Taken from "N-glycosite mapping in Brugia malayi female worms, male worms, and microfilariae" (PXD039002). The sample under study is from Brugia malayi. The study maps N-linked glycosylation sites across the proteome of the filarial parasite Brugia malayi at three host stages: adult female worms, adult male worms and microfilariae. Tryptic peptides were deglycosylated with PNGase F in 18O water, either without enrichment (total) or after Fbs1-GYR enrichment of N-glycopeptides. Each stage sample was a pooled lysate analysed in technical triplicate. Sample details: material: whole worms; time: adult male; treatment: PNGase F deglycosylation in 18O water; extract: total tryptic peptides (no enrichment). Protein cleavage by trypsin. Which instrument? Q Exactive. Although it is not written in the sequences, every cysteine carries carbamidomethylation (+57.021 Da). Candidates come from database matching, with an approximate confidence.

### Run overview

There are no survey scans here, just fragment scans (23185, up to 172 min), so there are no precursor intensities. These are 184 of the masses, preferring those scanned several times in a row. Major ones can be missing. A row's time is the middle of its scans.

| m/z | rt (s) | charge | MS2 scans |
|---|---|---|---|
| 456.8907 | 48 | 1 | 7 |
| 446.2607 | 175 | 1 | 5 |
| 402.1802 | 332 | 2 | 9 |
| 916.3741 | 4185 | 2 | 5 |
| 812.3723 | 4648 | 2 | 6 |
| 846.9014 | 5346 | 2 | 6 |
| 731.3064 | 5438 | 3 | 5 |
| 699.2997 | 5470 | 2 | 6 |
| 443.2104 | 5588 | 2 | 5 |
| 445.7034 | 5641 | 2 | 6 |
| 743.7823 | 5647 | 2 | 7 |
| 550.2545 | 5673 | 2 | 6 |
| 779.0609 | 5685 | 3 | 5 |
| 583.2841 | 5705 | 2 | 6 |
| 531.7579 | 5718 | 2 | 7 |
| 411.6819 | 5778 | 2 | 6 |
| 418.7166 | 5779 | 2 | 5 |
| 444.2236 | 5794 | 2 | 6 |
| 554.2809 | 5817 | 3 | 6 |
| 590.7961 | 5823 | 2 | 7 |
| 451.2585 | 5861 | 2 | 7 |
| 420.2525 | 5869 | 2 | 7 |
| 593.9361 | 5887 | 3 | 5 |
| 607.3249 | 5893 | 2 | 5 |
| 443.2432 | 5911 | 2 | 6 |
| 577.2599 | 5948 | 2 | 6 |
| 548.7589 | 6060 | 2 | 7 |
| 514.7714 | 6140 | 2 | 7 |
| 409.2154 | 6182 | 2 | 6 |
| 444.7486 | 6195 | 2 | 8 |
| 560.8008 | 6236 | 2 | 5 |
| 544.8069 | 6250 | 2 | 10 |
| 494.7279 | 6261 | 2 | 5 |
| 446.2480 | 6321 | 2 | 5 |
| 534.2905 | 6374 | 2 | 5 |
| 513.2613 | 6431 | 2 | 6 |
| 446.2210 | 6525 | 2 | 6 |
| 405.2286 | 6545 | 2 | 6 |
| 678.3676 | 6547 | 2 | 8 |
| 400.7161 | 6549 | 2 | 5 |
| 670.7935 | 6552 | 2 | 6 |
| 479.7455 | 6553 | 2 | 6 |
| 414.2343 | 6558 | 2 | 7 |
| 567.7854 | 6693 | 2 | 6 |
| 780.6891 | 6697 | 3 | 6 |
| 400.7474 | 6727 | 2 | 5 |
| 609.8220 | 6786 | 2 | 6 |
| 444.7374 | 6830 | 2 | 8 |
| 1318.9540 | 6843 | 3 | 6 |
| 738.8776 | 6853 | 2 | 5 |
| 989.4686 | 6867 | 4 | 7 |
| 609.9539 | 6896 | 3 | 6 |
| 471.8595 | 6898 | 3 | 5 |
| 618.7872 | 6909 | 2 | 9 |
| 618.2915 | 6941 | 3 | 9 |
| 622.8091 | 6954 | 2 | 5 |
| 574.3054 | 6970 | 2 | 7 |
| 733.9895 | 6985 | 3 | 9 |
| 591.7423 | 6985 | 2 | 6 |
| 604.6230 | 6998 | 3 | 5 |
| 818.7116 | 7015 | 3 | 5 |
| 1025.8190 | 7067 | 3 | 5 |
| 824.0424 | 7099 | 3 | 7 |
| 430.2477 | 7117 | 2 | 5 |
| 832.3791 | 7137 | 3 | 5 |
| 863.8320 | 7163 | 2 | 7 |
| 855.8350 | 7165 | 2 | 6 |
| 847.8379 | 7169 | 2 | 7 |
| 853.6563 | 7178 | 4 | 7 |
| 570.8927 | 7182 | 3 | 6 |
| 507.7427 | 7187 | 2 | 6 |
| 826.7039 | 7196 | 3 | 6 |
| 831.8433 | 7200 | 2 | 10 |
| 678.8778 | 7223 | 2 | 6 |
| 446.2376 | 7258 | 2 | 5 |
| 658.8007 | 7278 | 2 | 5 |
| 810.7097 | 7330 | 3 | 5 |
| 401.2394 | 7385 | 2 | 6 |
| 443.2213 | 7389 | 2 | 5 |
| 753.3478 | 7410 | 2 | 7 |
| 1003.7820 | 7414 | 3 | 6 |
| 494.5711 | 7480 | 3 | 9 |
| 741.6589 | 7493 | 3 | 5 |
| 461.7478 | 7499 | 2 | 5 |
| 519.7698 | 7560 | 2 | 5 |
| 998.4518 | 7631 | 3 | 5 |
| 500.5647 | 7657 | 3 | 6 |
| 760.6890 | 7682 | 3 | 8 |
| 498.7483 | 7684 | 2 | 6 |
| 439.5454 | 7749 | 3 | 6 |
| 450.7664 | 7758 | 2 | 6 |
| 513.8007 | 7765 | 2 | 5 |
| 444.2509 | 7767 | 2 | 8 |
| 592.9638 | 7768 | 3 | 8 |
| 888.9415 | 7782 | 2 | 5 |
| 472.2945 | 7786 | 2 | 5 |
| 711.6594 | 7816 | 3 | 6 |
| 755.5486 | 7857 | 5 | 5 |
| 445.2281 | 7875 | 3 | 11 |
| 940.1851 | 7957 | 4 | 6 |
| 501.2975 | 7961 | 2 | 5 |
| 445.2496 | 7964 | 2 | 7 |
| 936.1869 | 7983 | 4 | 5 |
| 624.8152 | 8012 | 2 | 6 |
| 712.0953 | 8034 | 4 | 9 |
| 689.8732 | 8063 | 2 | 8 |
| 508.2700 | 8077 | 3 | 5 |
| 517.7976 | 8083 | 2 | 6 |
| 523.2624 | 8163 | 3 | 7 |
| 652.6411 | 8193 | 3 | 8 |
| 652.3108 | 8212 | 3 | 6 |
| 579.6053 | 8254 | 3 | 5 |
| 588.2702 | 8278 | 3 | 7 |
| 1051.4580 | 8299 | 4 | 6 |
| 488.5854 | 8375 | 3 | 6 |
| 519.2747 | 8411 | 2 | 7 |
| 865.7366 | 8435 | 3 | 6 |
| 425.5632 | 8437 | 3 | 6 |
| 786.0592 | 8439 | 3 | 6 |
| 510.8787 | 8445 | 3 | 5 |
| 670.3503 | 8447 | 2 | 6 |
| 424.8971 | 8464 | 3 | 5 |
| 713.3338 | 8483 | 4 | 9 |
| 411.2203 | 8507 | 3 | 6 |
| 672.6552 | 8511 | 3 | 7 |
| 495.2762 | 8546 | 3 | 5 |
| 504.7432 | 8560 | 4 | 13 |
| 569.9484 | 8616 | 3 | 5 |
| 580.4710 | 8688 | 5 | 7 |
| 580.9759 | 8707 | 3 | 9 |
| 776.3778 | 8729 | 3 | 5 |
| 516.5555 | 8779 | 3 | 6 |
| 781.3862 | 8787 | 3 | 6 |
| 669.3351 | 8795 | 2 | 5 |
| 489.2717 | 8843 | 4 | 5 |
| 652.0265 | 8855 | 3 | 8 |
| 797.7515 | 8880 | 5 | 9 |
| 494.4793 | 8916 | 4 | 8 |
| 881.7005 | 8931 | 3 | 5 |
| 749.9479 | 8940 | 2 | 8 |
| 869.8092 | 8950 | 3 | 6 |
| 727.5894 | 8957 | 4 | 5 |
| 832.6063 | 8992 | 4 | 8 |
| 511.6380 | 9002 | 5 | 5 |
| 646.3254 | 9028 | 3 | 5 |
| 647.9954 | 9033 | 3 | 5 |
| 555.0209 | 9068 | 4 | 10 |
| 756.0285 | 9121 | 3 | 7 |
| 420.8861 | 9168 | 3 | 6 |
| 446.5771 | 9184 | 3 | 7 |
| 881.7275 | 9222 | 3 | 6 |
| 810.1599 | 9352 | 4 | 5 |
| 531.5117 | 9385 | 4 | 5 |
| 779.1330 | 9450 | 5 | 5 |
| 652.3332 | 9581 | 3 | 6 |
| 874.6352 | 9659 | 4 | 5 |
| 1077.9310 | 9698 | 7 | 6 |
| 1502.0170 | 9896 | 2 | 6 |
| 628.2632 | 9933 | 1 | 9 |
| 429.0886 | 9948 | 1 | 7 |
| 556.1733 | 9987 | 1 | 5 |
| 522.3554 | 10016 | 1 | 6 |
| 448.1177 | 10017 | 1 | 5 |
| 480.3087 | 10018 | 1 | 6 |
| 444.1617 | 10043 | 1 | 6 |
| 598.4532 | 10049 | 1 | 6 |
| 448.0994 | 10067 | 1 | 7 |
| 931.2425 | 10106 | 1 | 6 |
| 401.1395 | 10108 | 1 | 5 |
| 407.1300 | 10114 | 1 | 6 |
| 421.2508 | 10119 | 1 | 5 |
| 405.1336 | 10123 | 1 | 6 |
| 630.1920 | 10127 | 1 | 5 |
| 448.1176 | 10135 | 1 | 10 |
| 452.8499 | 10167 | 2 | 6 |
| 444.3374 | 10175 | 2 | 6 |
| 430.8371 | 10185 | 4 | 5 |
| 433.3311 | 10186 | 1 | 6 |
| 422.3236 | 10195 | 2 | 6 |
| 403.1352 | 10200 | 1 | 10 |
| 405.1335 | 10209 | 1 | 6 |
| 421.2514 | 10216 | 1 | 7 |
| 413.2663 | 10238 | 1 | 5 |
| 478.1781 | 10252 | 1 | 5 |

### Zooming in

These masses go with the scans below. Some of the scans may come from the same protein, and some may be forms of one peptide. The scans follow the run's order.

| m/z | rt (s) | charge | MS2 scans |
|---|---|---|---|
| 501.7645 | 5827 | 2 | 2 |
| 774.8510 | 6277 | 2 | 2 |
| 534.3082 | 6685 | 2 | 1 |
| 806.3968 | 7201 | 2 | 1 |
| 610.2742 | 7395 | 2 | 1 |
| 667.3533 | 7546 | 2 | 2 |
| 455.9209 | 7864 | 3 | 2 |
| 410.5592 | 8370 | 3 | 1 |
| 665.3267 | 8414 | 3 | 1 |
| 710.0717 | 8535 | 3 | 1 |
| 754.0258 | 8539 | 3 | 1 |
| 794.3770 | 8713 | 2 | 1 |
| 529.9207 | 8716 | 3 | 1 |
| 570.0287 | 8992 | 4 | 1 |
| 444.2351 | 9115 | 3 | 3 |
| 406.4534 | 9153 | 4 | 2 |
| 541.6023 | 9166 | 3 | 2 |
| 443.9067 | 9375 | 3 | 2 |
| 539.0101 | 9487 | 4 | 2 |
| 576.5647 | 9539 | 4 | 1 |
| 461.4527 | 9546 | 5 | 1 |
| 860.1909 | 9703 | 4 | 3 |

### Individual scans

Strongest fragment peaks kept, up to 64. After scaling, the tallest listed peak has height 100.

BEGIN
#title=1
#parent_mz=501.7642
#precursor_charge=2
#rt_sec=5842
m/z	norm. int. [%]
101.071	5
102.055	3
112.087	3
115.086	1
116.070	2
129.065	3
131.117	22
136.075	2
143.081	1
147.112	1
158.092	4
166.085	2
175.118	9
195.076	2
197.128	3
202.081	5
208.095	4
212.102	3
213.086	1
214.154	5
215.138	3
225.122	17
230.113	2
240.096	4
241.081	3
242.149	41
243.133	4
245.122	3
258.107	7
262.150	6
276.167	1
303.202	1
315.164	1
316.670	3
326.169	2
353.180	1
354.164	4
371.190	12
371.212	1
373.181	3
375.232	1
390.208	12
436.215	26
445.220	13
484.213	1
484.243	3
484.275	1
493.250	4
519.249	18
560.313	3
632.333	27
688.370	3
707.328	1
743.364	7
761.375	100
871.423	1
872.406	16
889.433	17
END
Suggested sequence: IQELEQSR
Chance of being right: 0.99
Matched peaks: y1 +R = 175.12, y2 +S = 262.15, y3 +Q = 390.21, y4 +E = 519.25, y5 +L = 632.33, y5^2 = 316.67, y6 +E = 761.38, y7 +Q = 889.43, y7^2 = 445.22, b2 +IQ = 242.15, b3 +E = 371.19, b4 +L = 484.28, y1-17 = 158.09, y2-17 = 245.12, y3-17 = 373.18, y6-18 = 743.36, y7-18 = 871.42, y7-17 = 872.41, y7-18^2 = 436.22, b2-17 = 225.12, b3-18 = 353.18, b3-17 = 354.16, a2 = 214.15, precursor-17^2 = 493.25, internal EL-28 = 215.14, internal QE-28 = 230.11, internal QE-18 = 240.10, internal EL = 243.13, internal QE = 258.11, immonium Q = 101.07, immonium E = 102.06, immonium R-17 = 112.09

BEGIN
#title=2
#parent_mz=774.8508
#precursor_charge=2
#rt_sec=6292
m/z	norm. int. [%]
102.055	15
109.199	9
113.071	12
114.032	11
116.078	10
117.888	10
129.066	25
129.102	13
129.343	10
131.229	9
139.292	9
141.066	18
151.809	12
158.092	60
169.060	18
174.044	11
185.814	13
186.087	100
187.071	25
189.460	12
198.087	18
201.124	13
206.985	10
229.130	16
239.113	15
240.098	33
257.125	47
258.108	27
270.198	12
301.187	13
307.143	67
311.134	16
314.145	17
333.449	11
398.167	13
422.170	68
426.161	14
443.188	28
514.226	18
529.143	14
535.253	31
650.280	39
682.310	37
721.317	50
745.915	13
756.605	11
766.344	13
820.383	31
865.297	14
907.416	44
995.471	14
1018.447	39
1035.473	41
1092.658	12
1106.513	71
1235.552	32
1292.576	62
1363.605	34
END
Suggested sequence: NAAGEAQSVADIDCK
Chance of being right: 0.99
Matched peaks: y2 +CK = 307.14, y3 +D = 422.17, y4 +I = 535.25, y5 +D = 650.28, y6 +A = 721.32, y7 +V = 820.38, y8 +S = 907.42, y9 +Q = 1035.47, y10 +A = 1106.51, y11 +E = 1235.55, y12 +G = 1292.58, y13 +A = 1363.61, y13^2 = 682.31, b2 +NA = 186.09, b3 +A = 257.13, b4 +G = 314.15, b5 +E = 443.19, b6 +A = 514.23, y1-18 = 129.10, y9-17 = 1018.45, b2-17 = 169.06, b3-18 = 239.11, b3-17 = 240.10, b5-17 = 426.16, a2 = 158.09, a3 = 229.13, precursor-17^2 = 766.34, internal AG = 129.07, internal GE = 187.07, internal AGE = 258.11, immonium E = 102.06

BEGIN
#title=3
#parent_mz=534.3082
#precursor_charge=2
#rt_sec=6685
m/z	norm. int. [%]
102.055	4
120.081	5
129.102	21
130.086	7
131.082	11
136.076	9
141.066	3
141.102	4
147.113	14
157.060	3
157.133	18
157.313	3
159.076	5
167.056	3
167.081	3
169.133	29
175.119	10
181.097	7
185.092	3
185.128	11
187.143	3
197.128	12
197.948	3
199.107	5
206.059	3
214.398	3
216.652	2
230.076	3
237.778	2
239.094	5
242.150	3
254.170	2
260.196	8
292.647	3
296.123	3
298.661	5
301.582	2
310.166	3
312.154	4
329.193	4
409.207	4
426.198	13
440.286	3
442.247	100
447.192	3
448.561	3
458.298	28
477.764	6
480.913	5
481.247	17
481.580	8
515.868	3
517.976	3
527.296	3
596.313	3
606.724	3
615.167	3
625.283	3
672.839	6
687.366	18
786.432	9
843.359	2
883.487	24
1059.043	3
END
Suggested sequence: IAPVNDPTLK
Chance of being right: 0.99
Matched peaks: y1 +K = 147.11, y2 +L = 260.20, y4 +PT = 458.30, y6 +ND = 687.37, y7 +V = 786.43, y8 +P = 883.49, y8^2 = 442.25, y9^2 +A = 477.76, b2 +IA = 185.13, y1-18 = 129.10, y1-17 = 130.09, y4-18 = 440.29, a2 = 157.13, internal PV-28 = 169.13, internal PT-18 = 181.10, internal PV = 197.13, internal PT = 199.11, internal ND = 230.08, internal PVND = 426.20

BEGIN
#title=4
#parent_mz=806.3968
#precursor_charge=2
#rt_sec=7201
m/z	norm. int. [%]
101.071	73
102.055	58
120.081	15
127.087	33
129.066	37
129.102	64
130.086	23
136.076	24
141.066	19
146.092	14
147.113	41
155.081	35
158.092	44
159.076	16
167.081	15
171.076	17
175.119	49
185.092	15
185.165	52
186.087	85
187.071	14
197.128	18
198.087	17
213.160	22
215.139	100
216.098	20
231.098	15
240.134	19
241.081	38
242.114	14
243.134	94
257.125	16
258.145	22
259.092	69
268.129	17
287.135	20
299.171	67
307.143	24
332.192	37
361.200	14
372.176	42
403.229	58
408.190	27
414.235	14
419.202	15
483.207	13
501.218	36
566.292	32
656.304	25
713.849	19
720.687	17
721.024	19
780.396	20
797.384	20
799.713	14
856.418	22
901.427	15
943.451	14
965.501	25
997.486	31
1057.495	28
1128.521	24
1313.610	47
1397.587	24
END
Suggested sequence: NALGQANSSITFTCK
Chance of being right: 0.99
Matched peaks: y1 +K = 147.11, y2 +C = 307.14, y3 +T = 408.19, y5 +TF = 656.30, y7 +SI = 856.42, y8 +S = 943.45, y9 +N = 1057.50, y10 +A = 1128.52, y12 +GQ = 1313.61, y13^2 +L = 713.85, b2 +NA = 186.09, b3 +L = 299.17, y1-18 = 129.10, y1-17 = 130.09, a2 = 158.09, precursor-18^2 = 797.38, internal GQA = 257.13, immonium Q = 101.07, immonium F = 120.08

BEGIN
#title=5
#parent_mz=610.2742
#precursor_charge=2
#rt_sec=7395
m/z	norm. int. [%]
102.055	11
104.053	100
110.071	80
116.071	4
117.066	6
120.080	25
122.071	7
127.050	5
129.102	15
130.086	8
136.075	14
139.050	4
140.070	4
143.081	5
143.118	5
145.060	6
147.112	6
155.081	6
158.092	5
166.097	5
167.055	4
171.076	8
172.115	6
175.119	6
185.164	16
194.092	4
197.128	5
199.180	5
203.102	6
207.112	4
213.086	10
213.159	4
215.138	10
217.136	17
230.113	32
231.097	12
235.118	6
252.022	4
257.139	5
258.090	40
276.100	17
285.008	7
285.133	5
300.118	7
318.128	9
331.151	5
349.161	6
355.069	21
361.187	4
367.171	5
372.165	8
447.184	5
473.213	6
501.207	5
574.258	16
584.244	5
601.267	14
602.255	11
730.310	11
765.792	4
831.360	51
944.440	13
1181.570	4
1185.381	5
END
Suggested sequence: GSMITESFHPN
Chance of being right: 0.99
Matched peaks: y2 +PN = 230.11, y3 +H = 367.17, y5 +SF = 601.27, y6 +E = 730.31, y7 +T = 831.36, y8 +I = 944.44, b2 +GS = 145.06, b3 +M = 276.10, y2-17 = 213.09, y3-18 = 349.16, y5-17 = 584.24, b2-18 = 127.05, b3-18 = 258.09, a2 = 117.07, internal IT-18 = 197.13, internal TE-28 = 203.10, internal IT = 215.14, internal TE = 231.10, internal HP = 235.12, internal FH-28 = 257.14, internal FH = 285.13, internal TES-18 = 300.12, internal TES = 318.13, internal SFH = 372.17, internal ESFH = 501.21, immonium E = 102.06, immonium M = 104.05, immonium H = 110.07, immonium F = 120.08

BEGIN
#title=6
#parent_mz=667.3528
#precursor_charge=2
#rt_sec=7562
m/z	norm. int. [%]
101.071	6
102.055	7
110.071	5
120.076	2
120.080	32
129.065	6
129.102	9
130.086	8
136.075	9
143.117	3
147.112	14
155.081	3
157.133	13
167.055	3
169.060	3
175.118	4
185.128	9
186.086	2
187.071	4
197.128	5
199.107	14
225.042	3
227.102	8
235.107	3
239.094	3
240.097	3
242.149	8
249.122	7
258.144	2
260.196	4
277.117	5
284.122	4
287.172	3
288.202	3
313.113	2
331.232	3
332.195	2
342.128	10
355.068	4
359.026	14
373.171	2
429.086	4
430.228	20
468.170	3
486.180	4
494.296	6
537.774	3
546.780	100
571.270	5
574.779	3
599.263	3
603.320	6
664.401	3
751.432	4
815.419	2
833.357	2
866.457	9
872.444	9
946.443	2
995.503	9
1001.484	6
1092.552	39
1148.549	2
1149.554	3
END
Suggested sequence: GAIPEDSGIYAIK
Chance of being right: 0.99
Matched peaks: y1 +K = 147.11, y2 +I = 260.20, y3 +A = 331.23, y4 +Y = 494.30, y6 +GI = 664.40, y7 +S = 751.43, y8 +D = 866.46, y9 +E = 995.50, y10 +P = 1092.55, y10^2 = 546.78, y11^2 +I = 603.32, b2 +GA = 129.07, b3 +I = 242.15, y1-18 = 129.10, y1-17 = 130.09, y10-18^2 = 537.77, a2 = 101.07, internal AI-28 = 157.13, internal AI = 185.13, internal PE-28 = 199.11, internal PE = 227.10, internal YA = 235.11, internal SGI = 258.14, internal PED = 342.13, internal DSGI = 373.17, internal PEDSG = 486.18, internal PEDSGI = 599.26, immonium E = 102.06, immonium Y = 136.08

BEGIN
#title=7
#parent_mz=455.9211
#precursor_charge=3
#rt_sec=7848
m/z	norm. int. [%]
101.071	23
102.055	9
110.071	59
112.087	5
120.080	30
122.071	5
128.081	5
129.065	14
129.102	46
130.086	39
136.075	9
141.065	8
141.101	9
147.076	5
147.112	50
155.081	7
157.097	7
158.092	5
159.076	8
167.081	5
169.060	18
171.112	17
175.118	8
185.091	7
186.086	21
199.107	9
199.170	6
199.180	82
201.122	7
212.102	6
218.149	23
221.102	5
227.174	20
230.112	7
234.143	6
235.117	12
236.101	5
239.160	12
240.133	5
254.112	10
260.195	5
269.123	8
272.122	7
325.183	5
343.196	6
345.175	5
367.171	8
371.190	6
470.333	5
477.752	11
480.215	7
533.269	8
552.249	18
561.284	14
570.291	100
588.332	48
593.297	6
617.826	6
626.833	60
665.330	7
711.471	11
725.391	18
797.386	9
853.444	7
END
Suggested sequence: ILGQTQHPSSVAK
Chance of being right: 0.99
Matched peaks: y1 +K = 147.11, y2 +A = 218.15, y6 = 588.33, y7 +H = 725.39, y8 +Q = 853.44, y9^2 +T = 477.75, y11^2 +GQ = 570.29, y12^2 +L = 626.83, b2 +IL = 227.17, y1-18 = 129.10, y1-17 = 130.09, y2-17 = 201.12, y10-17^2 = 533.27, y11-18^2 = 561.28, y12-18^2 = 617.83, a2 = 199.18, internal PS-28 = 157.10, internal GQ-28 = 158.09, internal PS-18 = 167.08, internal LG = 171.11, internal PS = 185.09, internal GQ = 186.09, internal QT-18 = 212.10, internal QT = 230.11, internal HP = 235.12, internal PSS-18 = 254.11, internal PSS = 272.12, internal SSVA = 345.18, internal TQH = 367.17, internal PSSV = 371.19, immonium Q = 101.07, immonium H = 110.07

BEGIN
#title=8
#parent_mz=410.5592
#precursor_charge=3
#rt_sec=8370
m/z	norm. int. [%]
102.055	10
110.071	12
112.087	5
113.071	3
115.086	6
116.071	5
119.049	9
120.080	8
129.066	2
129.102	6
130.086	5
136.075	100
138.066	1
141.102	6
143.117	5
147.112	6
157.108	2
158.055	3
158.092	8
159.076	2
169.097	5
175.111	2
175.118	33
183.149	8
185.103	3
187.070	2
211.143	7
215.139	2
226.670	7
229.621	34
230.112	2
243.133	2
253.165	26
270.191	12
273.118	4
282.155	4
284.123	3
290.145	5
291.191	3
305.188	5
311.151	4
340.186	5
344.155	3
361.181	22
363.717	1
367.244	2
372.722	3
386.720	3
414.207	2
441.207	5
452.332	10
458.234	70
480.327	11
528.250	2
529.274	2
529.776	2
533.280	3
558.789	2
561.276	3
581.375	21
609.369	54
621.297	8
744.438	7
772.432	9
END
Suggested sequence: IRPLEYPADR
Chance of being right: 0.99
Matched peaks: y1 +R = 175.12, y2 +D = 290.15, y3 +A = 361.18, y4 +P = 458.23, y4^2 = 229.62, y5 +Y = 621.30, y5^2 = 311.15, y9^2 = 558.79, b2 +IR = 270.19, b3 +P = 367.24, b4 +L = 480.33, b5 +E = 609.37, b5^2 = 305.19, b6 +Y = 772.43, b6^2 = 386.72, y1-18 = 157.11, y1-17 = 158.09, y2-17 = 273.12, y3-17 = 344.16, y4-17 = 441.21, b2-17 = 253.17, a4 = 452.33, a5 = 581.38, a6 = 744.44, internal PA-28 = 141.10, internal AD-28 = 159.08, internal PA = 169.10, internal PL-28 = 183.15, internal AD = 187.07, internal PL = 211.14, internal LE-28 = 215.14, internal LE = 243.13, internal PAD = 284.12, internal PLE = 340.19, immonium E = 102.06, immonium R-17 = 112.09, immonium Y = 136.08

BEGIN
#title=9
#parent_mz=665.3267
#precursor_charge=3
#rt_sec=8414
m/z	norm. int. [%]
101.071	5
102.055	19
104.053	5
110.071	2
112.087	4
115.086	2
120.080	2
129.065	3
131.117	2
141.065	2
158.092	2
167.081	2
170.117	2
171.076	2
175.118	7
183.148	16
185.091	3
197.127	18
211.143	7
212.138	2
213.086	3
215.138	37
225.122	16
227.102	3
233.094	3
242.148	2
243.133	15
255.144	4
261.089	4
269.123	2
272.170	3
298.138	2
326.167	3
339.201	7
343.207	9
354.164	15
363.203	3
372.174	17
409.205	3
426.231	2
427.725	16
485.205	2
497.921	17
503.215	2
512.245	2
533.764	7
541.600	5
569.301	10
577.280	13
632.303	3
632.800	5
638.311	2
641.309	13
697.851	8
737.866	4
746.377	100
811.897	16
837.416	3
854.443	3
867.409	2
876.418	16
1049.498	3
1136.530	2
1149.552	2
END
Suggested sequence: ELEMPLQSPDERPEAPR
Chance of being right: 0.99
Matched peaks: y1 +R = 175.12, y2 +P = 272.17, y3 +A = 343.21, y5 +PE = 569.30, y6^2 +R = 363.20, y7 +E = 854.44, y7^2 = 427.73, y9^2 +PD = 533.76, y10^2 +S = 577.28, y11^2 +Q = 641.31, y12^2 +L = 697.85, y13^2 +P = 746.38, y14^2 +M = 811.90, y14^3 = 541.60, y15^2 +E = 876.42, b2 +EL = 243.13, b3 +E = 372.17, b4 +M = 503.22, y1-17 = 158.09, y2-17 = 255.14, y7-17 = 837.42, y9-17 = 1049.50, y10-17 = 1136.53, y11-18^2 = 632.30, y11-17^2 = 632.80, y13-17^2 = 737.87, y15-18^2 = 867.41, b2-18 = 225.12, b3-18 = 354.16, b4-18 = 485.21, a1 = 102.06, a2 = 215.14, internal SP-18 = 167.08, internal PL-28 = 183.15, internal SP = 185.09, internal PL = 211.14, internal PD = 213.09, internal PE = 227.10, internal EM-28 = 233.09, internal LQ = 242.15, internal EM = 261.09, internal PEA = 298.14, internal PLQ = 339.20, internal PLQS = 426.23, internal ERPE = 512.25, internal PLQSPD = 638.31, immonium Q = 101.07, immonium M = 104.05, immonium R-17 = 112.09

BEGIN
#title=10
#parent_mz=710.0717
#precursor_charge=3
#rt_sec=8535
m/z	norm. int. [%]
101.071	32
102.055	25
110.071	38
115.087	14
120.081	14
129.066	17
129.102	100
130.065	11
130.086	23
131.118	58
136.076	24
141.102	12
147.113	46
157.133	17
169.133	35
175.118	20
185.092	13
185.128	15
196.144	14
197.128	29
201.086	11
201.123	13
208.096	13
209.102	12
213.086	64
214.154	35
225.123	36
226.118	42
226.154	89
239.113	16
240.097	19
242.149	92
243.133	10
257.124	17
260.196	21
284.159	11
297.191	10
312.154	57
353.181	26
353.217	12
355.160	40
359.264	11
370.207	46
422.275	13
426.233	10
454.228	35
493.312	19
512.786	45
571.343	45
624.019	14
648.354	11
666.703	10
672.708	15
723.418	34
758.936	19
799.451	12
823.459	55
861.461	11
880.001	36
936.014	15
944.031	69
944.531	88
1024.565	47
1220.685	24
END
Suggested sequence: IQQIEAPKPVPQEVPDVIK
Chance of being right: 0.99
Matched peaks: y1 +K = 147.11, y2 +I = 260.20, y3 +V = 359.26, y5 +PD = 571.34, y7 +EV = 799.45, y9 +PQ = 1024.57, y9^2 = 512.79, y11 +PV = 1220.69, y13^2 +PK = 723.42, y14^2 +A = 758.94, y15^2 +E = 823.46, y16^2 +I = 880.00, y17^2 +Q = 944.03, b2 +IQ = 242.15, b3 +Q = 370.21, y1-18 = 129.10, y1-17 = 130.09, b2-17 = 225.12, b3-17 = 353.18, a2 = 214.15, internal APK = 297.19, internal VPD = 312.15, internal PQE = 355.16, internal PKPV = 422.28, internal EAPK = 426.23, internal VPQE = 454.23, immonium Q = 101.07, immonium E = 102.06, y17^2+i = 944.53

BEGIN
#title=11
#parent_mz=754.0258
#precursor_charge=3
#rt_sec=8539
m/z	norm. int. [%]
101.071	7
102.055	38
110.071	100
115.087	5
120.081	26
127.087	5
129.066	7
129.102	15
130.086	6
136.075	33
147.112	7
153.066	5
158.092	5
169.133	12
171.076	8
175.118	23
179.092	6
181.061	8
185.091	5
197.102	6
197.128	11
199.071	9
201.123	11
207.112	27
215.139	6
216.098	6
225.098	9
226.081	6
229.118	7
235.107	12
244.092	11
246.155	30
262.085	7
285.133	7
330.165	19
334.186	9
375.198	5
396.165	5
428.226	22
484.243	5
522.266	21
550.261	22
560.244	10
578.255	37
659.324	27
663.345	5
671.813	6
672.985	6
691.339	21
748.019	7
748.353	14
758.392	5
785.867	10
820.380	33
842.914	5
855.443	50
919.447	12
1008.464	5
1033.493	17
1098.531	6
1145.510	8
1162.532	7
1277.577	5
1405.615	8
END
Suggested sequence: (pyro)-QLESHIEVNENEPVHFEAR
Chance of being right: 0.99
Matched peaks: y1 +R = 175.12, y2 +A = 246.16, y3 +E = 375.20, y4 +F = 522.27, y5 +H = 659.32, y5^2 = 330.17, y6 +V = 758.39, y7 +P = 855.44, y7^2 = 428.23, y9 +NE = 1098.53, b5 = 578.26, b6 +I = 691.34, b7 +E = 820.38, b8 +V = 919.45, b9 +N = 1033.49, b10 +E = 1162.53, b12 +NE = 1405.62, y1-17 = 158.09, b2-18 = 207.11, b5-18 = 560.24, b10-17 = 1145.51, a2 = 197.13, a5 = 550.26, a6 = 663.35, precursor-18^3 = 748.02, precursor-17^3 = 748.35, internal SH-28 = 197.10, internal EV-28 = 201.12, internal NE-28 = 216.10, internal SH = 225.10, internal NE-18 = 226.08, internal EV = 229.12, internal NE = 244.09, internal HF = 285.13, internal PVH = 334.19, immonium Q = 101.07, immonium E = 102.06, immonium H = 110.07, immonium F = 120.08

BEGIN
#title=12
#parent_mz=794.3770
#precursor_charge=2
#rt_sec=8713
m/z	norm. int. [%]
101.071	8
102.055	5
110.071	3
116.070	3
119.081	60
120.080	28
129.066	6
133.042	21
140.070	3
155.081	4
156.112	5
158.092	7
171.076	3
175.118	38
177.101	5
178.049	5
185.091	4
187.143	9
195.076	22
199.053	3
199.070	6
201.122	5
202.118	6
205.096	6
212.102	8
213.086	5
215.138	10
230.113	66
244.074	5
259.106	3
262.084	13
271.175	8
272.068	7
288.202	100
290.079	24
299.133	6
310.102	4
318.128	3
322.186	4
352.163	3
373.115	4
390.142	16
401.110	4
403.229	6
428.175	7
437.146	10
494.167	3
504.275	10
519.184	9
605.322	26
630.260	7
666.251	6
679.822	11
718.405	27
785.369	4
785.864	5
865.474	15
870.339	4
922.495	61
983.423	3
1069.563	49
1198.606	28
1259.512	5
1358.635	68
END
Suggested sequence: TQCEFGFLTTDIR
Chance of being right: 0.99
Matched peaks: y1 +R = 175.12, y2 +I = 288.20, y3 +D = 403.23, y4 +T = 504.28, y5 +T = 605.32, y6 +L = 718.41, y7 +F = 865.47, y8 +G = 922.50, y9 +F = 1069.56, y10 +E = 1198.61, y11 +C = 1358.64, y11^2 = 679.82, b2 +TQ = 230.11, b3 +C = 390.14, b4 +E = 519.18, b5 +F = 666.25, b7 +GF = 870.34, b8 +L = 983.42, y1-17 = 158.09, y2-17 = 271.18, b2-18 = 212.10, b2-17 = 213.09, b3-17 = 373.12, a2 = 202.12, precursor-18^2 = 785.37, precursor-17^2 = 785.86, internal FG-28 = 177.10, internal LT-28 = 187.14, internal FG = 205.10, internal LT = 215.14, internal CE-28 = 262.08, internal CE-18 = 272.07, internal CE = 290.08, internal TTD = 318.13, internal FGF = 352.16, internal CEF = 437.15, internal CEFG = 494.17, immonium Q = 101.07, immonium E = 102.06, immonium F = 120.08, immonium C(cam) = 133.04

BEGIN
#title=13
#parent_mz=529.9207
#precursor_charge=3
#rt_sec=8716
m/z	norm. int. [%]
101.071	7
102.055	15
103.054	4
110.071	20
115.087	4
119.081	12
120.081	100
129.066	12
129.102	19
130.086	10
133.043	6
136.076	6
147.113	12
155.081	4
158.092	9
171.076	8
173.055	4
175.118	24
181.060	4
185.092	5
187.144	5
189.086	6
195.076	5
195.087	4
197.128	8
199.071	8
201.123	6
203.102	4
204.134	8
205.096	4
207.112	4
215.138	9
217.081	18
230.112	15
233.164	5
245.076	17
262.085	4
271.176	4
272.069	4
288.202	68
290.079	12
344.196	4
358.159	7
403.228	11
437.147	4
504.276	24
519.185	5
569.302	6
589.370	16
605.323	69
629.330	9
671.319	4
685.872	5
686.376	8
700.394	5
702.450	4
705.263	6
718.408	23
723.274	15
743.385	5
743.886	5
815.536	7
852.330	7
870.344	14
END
Same neutral mass as scan 12, in a different charge state and at about the same time. Recurring here: that scan's b4, b7, y1, y2, y3, y4, y5 and y6.
Suggested sequence: TQCEFGFLTTDIR
Chance of being right: 0.99
Matched peaks: y1 +R = 175.12, y2 +I = 288.20, y3 +D = 403.23, y4 +T = 504.28, y5 +T = 605.32, y6 +L = 718.41, b2 +TQ = 230.11, b4 +CE = 519.19, b6 +FG = 723.27, b7 +F = 870.34, y1-17 = 158.09, y2-17 = 271.18, y6-18 = 700.39, b6-18 = 705.26, b7-18 = 852.33, internal TT-18 = 185.09, internal LT-28 = 187.14, internal TD-28 = 189.09, internal LT-18 = 197.13, internal TD-18 = 199.07, internal TT = 203.10, internal FG = 205.10, internal LT = 215.14, internal TD = 217.08, internal CE-28 = 262.09, internal CE-18 = 272.07, internal CE = 290.08, internal CEF = 437.15, immonium Q = 101.07, immonium E = 102.06, immonium F = 120.08, immonium C(cam) = 133.04

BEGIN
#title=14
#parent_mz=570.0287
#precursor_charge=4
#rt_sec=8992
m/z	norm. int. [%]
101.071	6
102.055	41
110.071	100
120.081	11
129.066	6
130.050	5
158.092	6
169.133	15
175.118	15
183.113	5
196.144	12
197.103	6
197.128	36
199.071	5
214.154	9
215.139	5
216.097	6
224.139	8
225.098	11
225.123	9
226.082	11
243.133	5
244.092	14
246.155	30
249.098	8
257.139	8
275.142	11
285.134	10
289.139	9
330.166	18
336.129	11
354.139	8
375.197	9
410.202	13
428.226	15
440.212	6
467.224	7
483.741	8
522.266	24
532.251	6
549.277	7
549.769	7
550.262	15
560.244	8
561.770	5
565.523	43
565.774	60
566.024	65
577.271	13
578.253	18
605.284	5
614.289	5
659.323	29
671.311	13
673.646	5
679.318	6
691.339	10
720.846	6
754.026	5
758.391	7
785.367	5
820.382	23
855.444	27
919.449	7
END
Relative to scan 11, this peptide measures about 17.03 Da heavier. The peaks in common include scan 11's y2, y3, y4, y5, y5^2, y6, y7 and y7^2.
Suggested sequence: QLESHIEVNENEPVHFEAR
Chance of being right: 0.99
Matched peaks: y1 +R = 175.12, y2 +A = 246.16, y3 +E = 375.20, y4 +F = 522.27, y5 +H = 659.32, y5^2 = 330.17, y6 +V = 758.39, y7 +P = 855.44, y7^2 = 428.23, y9^2 +NE = 549.77, y10^2 +E = 614.29, y11^2 +N = 671.31, y12^2 +V = 720.85, y13^2 +E = 785.37, y17^3 = 679.32, y1-17 = 158.09, y8-18^2 = 483.74, y10-18^2 = 605.28, b2-18 = 224.14, b2-17 = 225.12, b4-18 = 440.21, b5-18 = 577.27, b5-17 = 578.25, b5-18^2 = 289.14, b6-17 = 691.34, b7-17 = 820.38, b7-18^2 = 410.20, b8-17 = 919.45, a1 = 101.07, a2 = 214.15, precursor-18^4 = 565.52, precursor-17^4 = 565.77, internal PV-28 = 169.13, internal SH-28 = 197.10, internal PV = 197.13, internal LE-28 = 215.14, internal NE-28 = 216.10, internal SH = 225.10, internal NE-18 = 226.08, internal LE = 243.13, internal NE = 244.09, internal HF-28 = 257.14, internal HF = 285.13, internal ESH-18 = 336.13, internal ESH = 354.14, internal LESH = 467.22, immonium E = 102.06, immonium H = 110.07, immonium F = 120.08, precursor-17^4+i = 566.02

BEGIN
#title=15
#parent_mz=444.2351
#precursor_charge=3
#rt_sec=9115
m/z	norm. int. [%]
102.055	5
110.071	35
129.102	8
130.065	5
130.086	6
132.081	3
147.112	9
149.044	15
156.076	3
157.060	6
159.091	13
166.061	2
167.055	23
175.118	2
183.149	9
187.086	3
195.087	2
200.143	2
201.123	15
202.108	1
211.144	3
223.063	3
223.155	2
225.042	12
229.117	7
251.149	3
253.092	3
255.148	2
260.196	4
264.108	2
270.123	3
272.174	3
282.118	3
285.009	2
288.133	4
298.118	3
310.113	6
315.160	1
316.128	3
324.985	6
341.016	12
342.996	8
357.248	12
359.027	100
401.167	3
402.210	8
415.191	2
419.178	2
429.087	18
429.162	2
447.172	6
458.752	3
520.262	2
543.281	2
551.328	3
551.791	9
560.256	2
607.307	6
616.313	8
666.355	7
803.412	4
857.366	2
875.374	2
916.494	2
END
Suggested sequence: VEWLHN(deam)GHPLK
Chance of being right: 0.99
Matched peaks: y1 +K = 147.11, y2 +L = 260.20, y3 +P = 357.25, y5 +GH = 551.33, y6 +N(deam) = 666.36, y7 +H = 803.41, y7^2 = 402.21, y8 +L = 916.49, y8^2 = 458.75, y9^2 +W = 551.79, y10^2 +E = 616.31, b2 +VE = 229.12, y1-18 = 129.10, y1-17 = 130.09, y9-17^2 = 543.28, y10-18^2 = 607.31, a2 = 201.12, internal HN(deam)G = 310.11, internal HN(deam)GH = 447.17, immonium E = 102.06, immonium H = 110.07, immonium W = 159.09

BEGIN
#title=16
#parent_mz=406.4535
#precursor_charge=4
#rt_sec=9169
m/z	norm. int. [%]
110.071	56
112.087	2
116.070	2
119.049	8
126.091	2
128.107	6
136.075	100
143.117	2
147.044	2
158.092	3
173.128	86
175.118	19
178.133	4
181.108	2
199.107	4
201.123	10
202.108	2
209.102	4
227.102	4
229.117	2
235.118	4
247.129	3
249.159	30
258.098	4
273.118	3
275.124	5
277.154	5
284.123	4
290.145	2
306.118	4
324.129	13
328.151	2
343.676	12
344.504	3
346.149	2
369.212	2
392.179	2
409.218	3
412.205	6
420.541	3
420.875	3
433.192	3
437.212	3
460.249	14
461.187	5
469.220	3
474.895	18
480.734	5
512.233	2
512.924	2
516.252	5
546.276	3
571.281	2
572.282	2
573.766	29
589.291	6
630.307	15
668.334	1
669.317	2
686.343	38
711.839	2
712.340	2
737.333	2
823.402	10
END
Suggested sequence: SLYLDAHHPEGLDR
Chance of being right: 0.99
Matched peaks: y1 +R = 175.12, y2 +D = 290.15, y4 +GL = 460.25, y5 +E = 589.29, y6 +P = 686.34, y6^2 = 343.68, y7 +H = 823.40, y7^2 = 412.21, y8^2 +H = 480.73, y9^2 +A = 516.25, y9^3 = 344.50, y10^2 +D = 573.77, y11^2 +L = 630.31, y11^3 = 420.54, y12^2 +Y = 711.84, y12^3 = 474.90, b2 +SL = 201.12, y1-17 = 158.09, y2-17 = 273.12, y5-18 = 571.28, y6-18 = 668.33, y6-17 = 669.32, a2 = 173.13, internal AH-28 = 181.11, internal PE-28 = 199.11, internal AH = 209.10, internal PE = 227.10, internal LD = 229.12, internal HP = 235.12, internal HH-28 = 247.13, internal LY-28 = 249.16, internal HH = 275.12, internal LY = 277.15, internal PEG = 284.12, internal DAH = 324.13, internal YLD = 392.18, internal LDAH = 437.21, internal DAHH = 461.19, internal PEGLD = 512.23, immonium H = 110.07, immonium R-17 = 112.09, immonium Y = 136.08, y11^3+i = 420.88, y12^2+i = 712.34

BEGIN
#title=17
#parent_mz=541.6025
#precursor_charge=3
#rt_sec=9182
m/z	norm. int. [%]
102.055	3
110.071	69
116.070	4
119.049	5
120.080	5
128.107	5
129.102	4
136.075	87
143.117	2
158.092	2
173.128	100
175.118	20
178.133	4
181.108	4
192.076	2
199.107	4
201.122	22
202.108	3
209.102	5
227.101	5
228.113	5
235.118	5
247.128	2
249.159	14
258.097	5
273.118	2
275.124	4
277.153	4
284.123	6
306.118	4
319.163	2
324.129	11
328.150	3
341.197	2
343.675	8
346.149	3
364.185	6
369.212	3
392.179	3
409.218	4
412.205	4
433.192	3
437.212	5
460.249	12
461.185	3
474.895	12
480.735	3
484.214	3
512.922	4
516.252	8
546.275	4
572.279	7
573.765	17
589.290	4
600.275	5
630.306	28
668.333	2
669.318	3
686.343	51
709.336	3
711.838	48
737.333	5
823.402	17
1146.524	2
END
Same neutral mass as scan 16, in a different charge state and at about the same time. The peaks in common include that scan's y7, y7^2, y8^2, y9^2, y10^2, y11^2, y12^2 and y12^3.
Suggested sequence: SLYLDAHHPEGLDR
Chance of being right: 0.99
Matched peaks: y1 +R = 175.12, y4 +GLD = 460.25, y5 +E = 589.29, y6 +P = 686.34, y6^2 = 343.68, y7 +H = 823.40, y7^2 = 412.21, y8^2 +H = 480.74, y9^2 +A = 516.25, y10 +D = 1146.52, y10^2 = 573.77, y11^2 +L = 630.31, y12^2 +Y = 711.84, y12^3 = 474.90, b2 +SL = 201.12, b3 +Y = 364.19, y1-17 = 158.09, y2-17 = 273.12, y6-18 = 668.33, y6-17 = 669.32, a2 = 173.13, internal AH-28 = 181.11, internal PE-28 = 199.11, internal AH = 209.10, internal PE = 227.10, internal HP = 235.12, internal HH-28 = 247.13, internal LY-28 = 249.16, internal HH = 275.12, internal LY = 277.15, internal PEG = 284.12, internal DAH = 324.13, internal YLD = 392.18, internal LDAH = 437.21, internal DAHH = 461.19, immonium E = 102.06, immonium H = 110.07, immonium Y = 136.08

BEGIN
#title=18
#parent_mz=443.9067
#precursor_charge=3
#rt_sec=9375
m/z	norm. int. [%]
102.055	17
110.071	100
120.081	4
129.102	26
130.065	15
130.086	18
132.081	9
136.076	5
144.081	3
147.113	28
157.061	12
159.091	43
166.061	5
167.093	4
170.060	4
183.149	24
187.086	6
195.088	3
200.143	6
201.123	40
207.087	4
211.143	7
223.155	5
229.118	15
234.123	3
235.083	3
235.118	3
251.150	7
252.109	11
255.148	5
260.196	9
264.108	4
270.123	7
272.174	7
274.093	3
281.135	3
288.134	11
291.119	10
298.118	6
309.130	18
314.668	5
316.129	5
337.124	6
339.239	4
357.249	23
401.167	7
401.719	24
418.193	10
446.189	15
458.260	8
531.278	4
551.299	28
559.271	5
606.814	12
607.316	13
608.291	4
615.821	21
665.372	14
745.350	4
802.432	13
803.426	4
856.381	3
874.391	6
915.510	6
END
Relative to scan 15, this peptide measures about 0.99 Da lighter. Shared peaks include scan 15's b2, y1, y2 and y3. Moved by the same mass, divided by the ion's charge: that scan's y6 to 665.37, y7 to 802.43, y7^2 to 401.72, y8 to 915.51, y8^2 to 458.26.
Suggested sequence: VEWLHNGHPLK
Chance of being right: 0.99
Matched peaks: y1 +K = 147.11, y2 +L = 260.20, y3 +P = 357.25, y6 +NGH = 665.37, y7 +H = 802.43, y7^2 = 401.72, y8 +L = 915.51, y8^2 = 458.26, y9^2 +W = 551.30, y10^2 +E = 615.82, b2 +VE = 229.12, y1-18 = 129.10, y1-17 = 130.09, y3-18 = 339.24, y10-18^2 = 606.81, a2 = 201.12, internal GH-28 = 167.09, internal PL-28 = 183.15, internal GH = 195.09, internal PL = 211.14, internal LH-28 = 223.16, internal HP = 235.12, internal LH = 251.15, internal HN = 252.11, internal EW-28 = 288.13, internal EW-18 = 298.12, internal HNG = 309.13, internal EW = 316.13, internal HNGH = 446.19, immonium E = 102.06, immonium H = 110.07, immonium W = 159.09, y10-18^2+i = 607.32

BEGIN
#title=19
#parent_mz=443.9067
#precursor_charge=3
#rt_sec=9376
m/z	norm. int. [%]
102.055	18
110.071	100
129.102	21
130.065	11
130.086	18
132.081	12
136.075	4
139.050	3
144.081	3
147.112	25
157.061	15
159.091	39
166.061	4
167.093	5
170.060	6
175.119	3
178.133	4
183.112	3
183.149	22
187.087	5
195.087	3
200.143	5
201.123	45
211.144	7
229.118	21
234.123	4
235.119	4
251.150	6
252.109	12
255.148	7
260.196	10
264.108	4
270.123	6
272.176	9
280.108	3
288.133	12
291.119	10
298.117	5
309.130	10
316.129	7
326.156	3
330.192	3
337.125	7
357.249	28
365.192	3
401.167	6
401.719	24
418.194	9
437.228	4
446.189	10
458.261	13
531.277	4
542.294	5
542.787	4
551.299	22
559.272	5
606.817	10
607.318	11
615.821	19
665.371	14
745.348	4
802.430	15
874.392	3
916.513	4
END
The same precursor as scan 18 and at about the same time. The peaks in common include that scan's y2, y3, y6, y7, y7^2, y8^2, y9^2 and y10^2.
Suggested sequence: VEWLHNGHPLK
Chance of being right: 0.99
Matched peaks: y1 +K = 147.11, y2 +L = 260.20, y3 +P = 357.25, y6 +NGH = 665.37, y7 +H = 802.43, y7^2 = 401.72, y8^2 +L = 458.26, y9^2 +W = 551.30, y10^2 +E = 615.82, b2 +VE = 229.12, y1-18 = 129.10, y1-17 = 130.09, y9-17^2 = 542.79, y10-18^2 = 606.82, a2 = 201.12, internal GH-28 = 167.09, internal PL-28 = 183.15, internal GH = 195.09, internal PL = 211.14, internal HP = 235.12, internal LH = 251.15, internal HN = 252.11, internal EW-28 = 288.13, internal EW-18 = 298.12, internal HNG = 309.13, internal EW = 316.13, internal LHN = 365.19, internal WLH = 437.23, internal HNGH = 446.19, immonium E = 102.06, immonium H = 110.07, immonium W = 159.09, y10-18^2+i = 607.32

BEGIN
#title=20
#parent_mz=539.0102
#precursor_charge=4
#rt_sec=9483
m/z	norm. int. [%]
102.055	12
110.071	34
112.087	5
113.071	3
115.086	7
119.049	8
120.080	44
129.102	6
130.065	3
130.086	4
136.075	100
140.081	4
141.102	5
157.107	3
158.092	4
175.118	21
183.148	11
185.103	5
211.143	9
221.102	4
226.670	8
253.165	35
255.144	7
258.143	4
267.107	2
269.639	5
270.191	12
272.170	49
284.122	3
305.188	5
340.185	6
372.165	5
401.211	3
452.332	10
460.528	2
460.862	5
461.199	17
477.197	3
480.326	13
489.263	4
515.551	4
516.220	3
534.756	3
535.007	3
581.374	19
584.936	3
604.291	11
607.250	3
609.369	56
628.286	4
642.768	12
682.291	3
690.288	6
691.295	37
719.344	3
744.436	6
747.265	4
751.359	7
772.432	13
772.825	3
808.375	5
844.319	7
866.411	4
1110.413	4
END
Compared with scan 8, the neutral mass is about 923.36 Da heavier. The peaks in common include that scan's b2, b4, b5, b5^2, b6 and y1. Moved by the same mass, divided by the ion's charge: scan 8's y4^2 to 691.30 (y11^2 here), y5^2 to 772.83 (y12^2 here).
Suggested sequence: IRPLEYPADRECDHEPR
Chance of being right: 0.99
Matched peaks: y1 +R = 175.12, y2 +P = 272.17, y3 +E = 401.21, y4^2 +H = 269.64, y9^2 = 607.25, y10^2 +A = 642.77, y11^2 +P = 691.30, y11^3 = 461.20, y12^2 +Y = 772.83, y12^3 = 515.55, b2 +IR = 270.19, b4 +PL = 480.33, b5 +E = 609.37, b5^2 = 305.19, b6 +Y = 772.43, b13^2 = 808.38, b14^3 +H = 584.94, y1-18 = 157.11, y1-17 = 158.09, y2-17 = 255.14, y11-18^2 = 682.29, b2-17 = 253.17, a4 = 452.33, a5 = 581.37, a6 = 744.44, internal PL-28 = 183.15, internal PL = 211.14, internal HE = 267.11, internal PAD = 284.12, internal PLE = 340.19, immonium E = 102.06, immonium H = 110.07, immonium R-17 = 112.09, immonium Y = 136.08

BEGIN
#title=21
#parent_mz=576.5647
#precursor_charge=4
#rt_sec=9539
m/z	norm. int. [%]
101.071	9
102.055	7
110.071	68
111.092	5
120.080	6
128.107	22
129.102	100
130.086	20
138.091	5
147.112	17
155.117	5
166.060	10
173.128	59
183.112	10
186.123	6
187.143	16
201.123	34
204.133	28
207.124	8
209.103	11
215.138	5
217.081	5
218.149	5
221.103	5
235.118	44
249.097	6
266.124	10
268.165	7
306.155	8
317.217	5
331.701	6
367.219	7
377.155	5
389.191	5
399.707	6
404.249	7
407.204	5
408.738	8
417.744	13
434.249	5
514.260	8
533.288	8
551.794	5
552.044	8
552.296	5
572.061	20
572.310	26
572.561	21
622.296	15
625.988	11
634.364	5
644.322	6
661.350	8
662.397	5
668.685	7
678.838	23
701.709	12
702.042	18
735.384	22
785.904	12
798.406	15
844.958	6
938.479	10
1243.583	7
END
Suggested sequence: VTVKPHATILSETQHQESLGK
Chance of being right: 0.99
Matched peaks: y1 +K = 147.11, y2 +G = 204.13, y3 +L = 317.22, y4 +S = 404.25, y5 +E = 533.29, y6 +Q = 661.35, y7 +H = 798.41, y7^2 = 399.71, y9^2 +TQ = 514.26, y11 +SE = 1243.58, y11^2 = 622.30, y12^2 +L = 678.84, y13^2 +I = 735.38, y14^2 +T = 785.90, y17^2 +PHA = 938.48, y17^3 = 625.99, y18^3 +K = 668.69, y19^3 +V = 701.71, y20^4 +T = 551.79, b2 +VT = 201.12, b6 = 662.40, b6^2 = 331.70, b7^2 +A = 367.22, b8^2 +T = 417.74, y1-18 = 129.10, y1-17 = 130.09, y2-18 = 186.12, y6-17 = 644.32, b2-18 = 183.11, b8-18^2 = 408.74, a2 = 173.13, precursor-18^4 = 572.06, precursor-17^4 = 572.31, internal TI-28 = 187.14, internal PH-28 = 207.12, internal HA = 209.10, internal TI = 215.14, internal SE = 217.08, internal PH = 235.12, internal QH = 266.12, internal PHA = 306.16, internal PHAT = 407.20, internal KPHA = 434.25, immonium Q = 101.07, immonium E = 102.06, immonium H = 110.07, y20^4+i = 552.04, y20^4+2i = 552.30, precursor-17^4+i = 572.56, y19^3+i = 702.04

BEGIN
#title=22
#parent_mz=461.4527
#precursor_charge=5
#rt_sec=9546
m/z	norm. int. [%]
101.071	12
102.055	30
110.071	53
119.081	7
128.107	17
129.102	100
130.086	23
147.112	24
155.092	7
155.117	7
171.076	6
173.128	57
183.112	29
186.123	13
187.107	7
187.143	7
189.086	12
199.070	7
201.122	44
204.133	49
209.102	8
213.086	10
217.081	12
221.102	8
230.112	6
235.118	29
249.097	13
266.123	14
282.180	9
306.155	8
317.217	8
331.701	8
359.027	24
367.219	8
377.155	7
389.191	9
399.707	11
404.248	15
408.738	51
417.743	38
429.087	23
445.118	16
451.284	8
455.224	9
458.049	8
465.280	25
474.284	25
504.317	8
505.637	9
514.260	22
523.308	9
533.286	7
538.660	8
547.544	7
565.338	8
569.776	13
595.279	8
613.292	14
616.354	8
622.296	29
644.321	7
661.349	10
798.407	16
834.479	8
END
The same neutral mass as scan 21, in a different charge state and at about the same time. Shared peaks include that scan's y3, y4, y5, y6, y7, y7^2, y9^2 and y11^2.
Suggested sequence: VTVKPHATILSETQHQESLGK
Chance of being right: 0.99
Matched peaks: y1 +K = 147.11, y2 +G = 204.13, y3 +L = 317.22, y4 +S = 404.25, y5 +E = 533.29, y6 +Q = 661.35, y7 +H = 798.41, y7^2 = 399.71, y9^2 +TQ = 514.26, y11^2 +SE = 622.30, b2 +VT = 201.12, b6^2 = 331.70, b7^2 +A = 367.22, b8 +T = 834.48, b8^2 = 417.74, b9^2 +I = 474.28, y1-18 = 129.10, y1-17 = 130.09, y2-18 = 186.12, y2-17 = 187.11, y6-17 = 644.32, y8-17^2 = 455.22, y10-18^2 = 569.78, y11-18^2 = 613.29, b2-18 = 183.11, b3-18 = 282.18, b8-18^2 = 408.74, b9-18^2 = 465.28, b11-18^2 = 565.34, a2 = 173.13, precursor-17^5 = 458.05, internal SE-28 = 189.09, internal SE-18 = 199.07, internal HA = 209.10, internal SE = 217.08, internal TQ = 230.11, internal PH = 235.12, internal QH = 266.12, internal PHA = 306.16, immonium Q = 101.07, immonium E = 102.06, immonium H = 110.07

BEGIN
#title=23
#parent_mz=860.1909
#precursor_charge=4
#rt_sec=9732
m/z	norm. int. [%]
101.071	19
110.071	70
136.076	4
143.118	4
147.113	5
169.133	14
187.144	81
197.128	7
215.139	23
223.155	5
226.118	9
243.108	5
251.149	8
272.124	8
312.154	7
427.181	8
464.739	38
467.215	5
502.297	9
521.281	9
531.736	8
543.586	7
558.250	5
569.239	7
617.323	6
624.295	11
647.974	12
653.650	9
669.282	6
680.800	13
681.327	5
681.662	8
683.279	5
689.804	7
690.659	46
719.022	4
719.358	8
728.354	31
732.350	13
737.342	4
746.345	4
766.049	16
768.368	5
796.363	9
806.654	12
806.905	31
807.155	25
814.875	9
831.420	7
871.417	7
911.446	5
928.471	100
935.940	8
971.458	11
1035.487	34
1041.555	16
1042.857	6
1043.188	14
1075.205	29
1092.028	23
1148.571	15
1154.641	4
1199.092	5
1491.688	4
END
Suggested sequence: TLPPQMDNIHESQTLHLEAQILPVDDNQLK
Chance of being right: 0.90
Matched peaks: y1 +K = 147.11, y4 +NQL = 502.30, y5 +D = 617.32, y6 +D = 732.35, y7 +V = 831.42, y8 +P = 928.47, y8^2 = 464.74, y9 +L = 1041.56, y9^2 = 521.28, y10 +I = 1154.64, y27^3 = 1042.86, y28^3 +P = 1075.21, y28^4 = 806.65, b2 +TL = 215.14, b13 = 1491.69, b13^2 = 746.35, b19^3 = 719.36, b21^2 +QI = 1199.09, y8-17 = 911.45, b2-18 = 197.13, b13-18^2 = 737.34, a2 = 187.14, internal IH-28 = 223.16, internal PQ = 226.12, internal NQ = 243.11, internal IH = 251.15, internal PVD = 312.15, internal PVDD = 427.18, internal PPQMD = 569.24, internal PVDDNQ = 669.28, internal PPQMDN = 683.28, immonium Q = 101.07, immonium H = 110.07, y28^4+i = 806.91, y28^4+2i = 807.16, y27^3+i = 1043.19

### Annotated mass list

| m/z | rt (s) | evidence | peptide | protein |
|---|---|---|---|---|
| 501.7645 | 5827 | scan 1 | IQELEQSR | Bma-ketn-1 |
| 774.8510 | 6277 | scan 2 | NAAGEAQSVADIDCK | Bma-ketn-1 |
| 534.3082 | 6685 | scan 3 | IAPVNDPTLK | Bma-ketn-1 |
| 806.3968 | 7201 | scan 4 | NALGQANSSITFTCK | Bma-ketn-1 |
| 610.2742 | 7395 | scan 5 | GSMITESFHPN | Bma-ketn-1 |
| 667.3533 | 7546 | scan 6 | GAIPEDSGIYAIK | Bma-ketn-1 |
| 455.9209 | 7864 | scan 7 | ILGQTQHPSSVAK | Bma-ketn-1 |
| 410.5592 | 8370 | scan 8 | IRPLEYPADR | Bma-ketn-1 |
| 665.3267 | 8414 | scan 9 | ELEMPLQSPDERPEAPR | Bma-ketn-1 |
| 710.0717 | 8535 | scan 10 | IQQIEAPKPVPQEVPDVIK | Bma-ketn-1 |
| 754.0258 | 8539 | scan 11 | (pyro)-QLESHIEVNENEPVHFEAR | Bma-ketn-1 |
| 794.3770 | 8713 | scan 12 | TQCEFGFLTTDIR | Bma-ketn-1 |
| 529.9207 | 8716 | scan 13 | TQCEFGFLTTDIR | Bma-ketn-1 |
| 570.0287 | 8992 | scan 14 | QLESHIEVNENEPVHFEAR | Bma-ketn-1 |
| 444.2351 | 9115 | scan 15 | VEWLHN(deam)GHPLK | Bma-ketn-1 |
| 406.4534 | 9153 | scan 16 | SLYLDAHHPEGLDR | Bma-ketn-1 |
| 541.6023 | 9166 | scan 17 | SLYLDAHHPEGLDR | Bma-ketn-1 |
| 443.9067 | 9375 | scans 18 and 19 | VEWLHNGHPLK | Bma-ketn-1 |
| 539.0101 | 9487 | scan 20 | IRPLEYPADRECDHEPR | Bma-ketn-1 |
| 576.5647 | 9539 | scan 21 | VTVKPHATILSETQHQESLGK | Bma-ketn-1 |
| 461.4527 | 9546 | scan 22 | VTVKPHATILSETQHQESLGK | Bma-ketn-1 |
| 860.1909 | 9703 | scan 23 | TLPPQMDNIHESQTLHLEAQILPVDDNQLK | Bma-ketn-1 |

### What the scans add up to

- Scans 1, 2, 3, 4, 5, 6, 7, 8, 9, 10, 11, 12, 13, 14, 15, 16, 17, 18, 19, 20, 21, 22 and 23: 17 peptides of Prion-like-, putative (Bma-ketn-1, A0A4E9FQM8). These scans cover residues 1153-1162, 1272-1290, 1364-1402, 1451-1476, 1490-1510, 1614-1628, 1633-1664, 1748-1762, 1765-1775, 1782-1798 and 1806-1846 of its 4897 residues.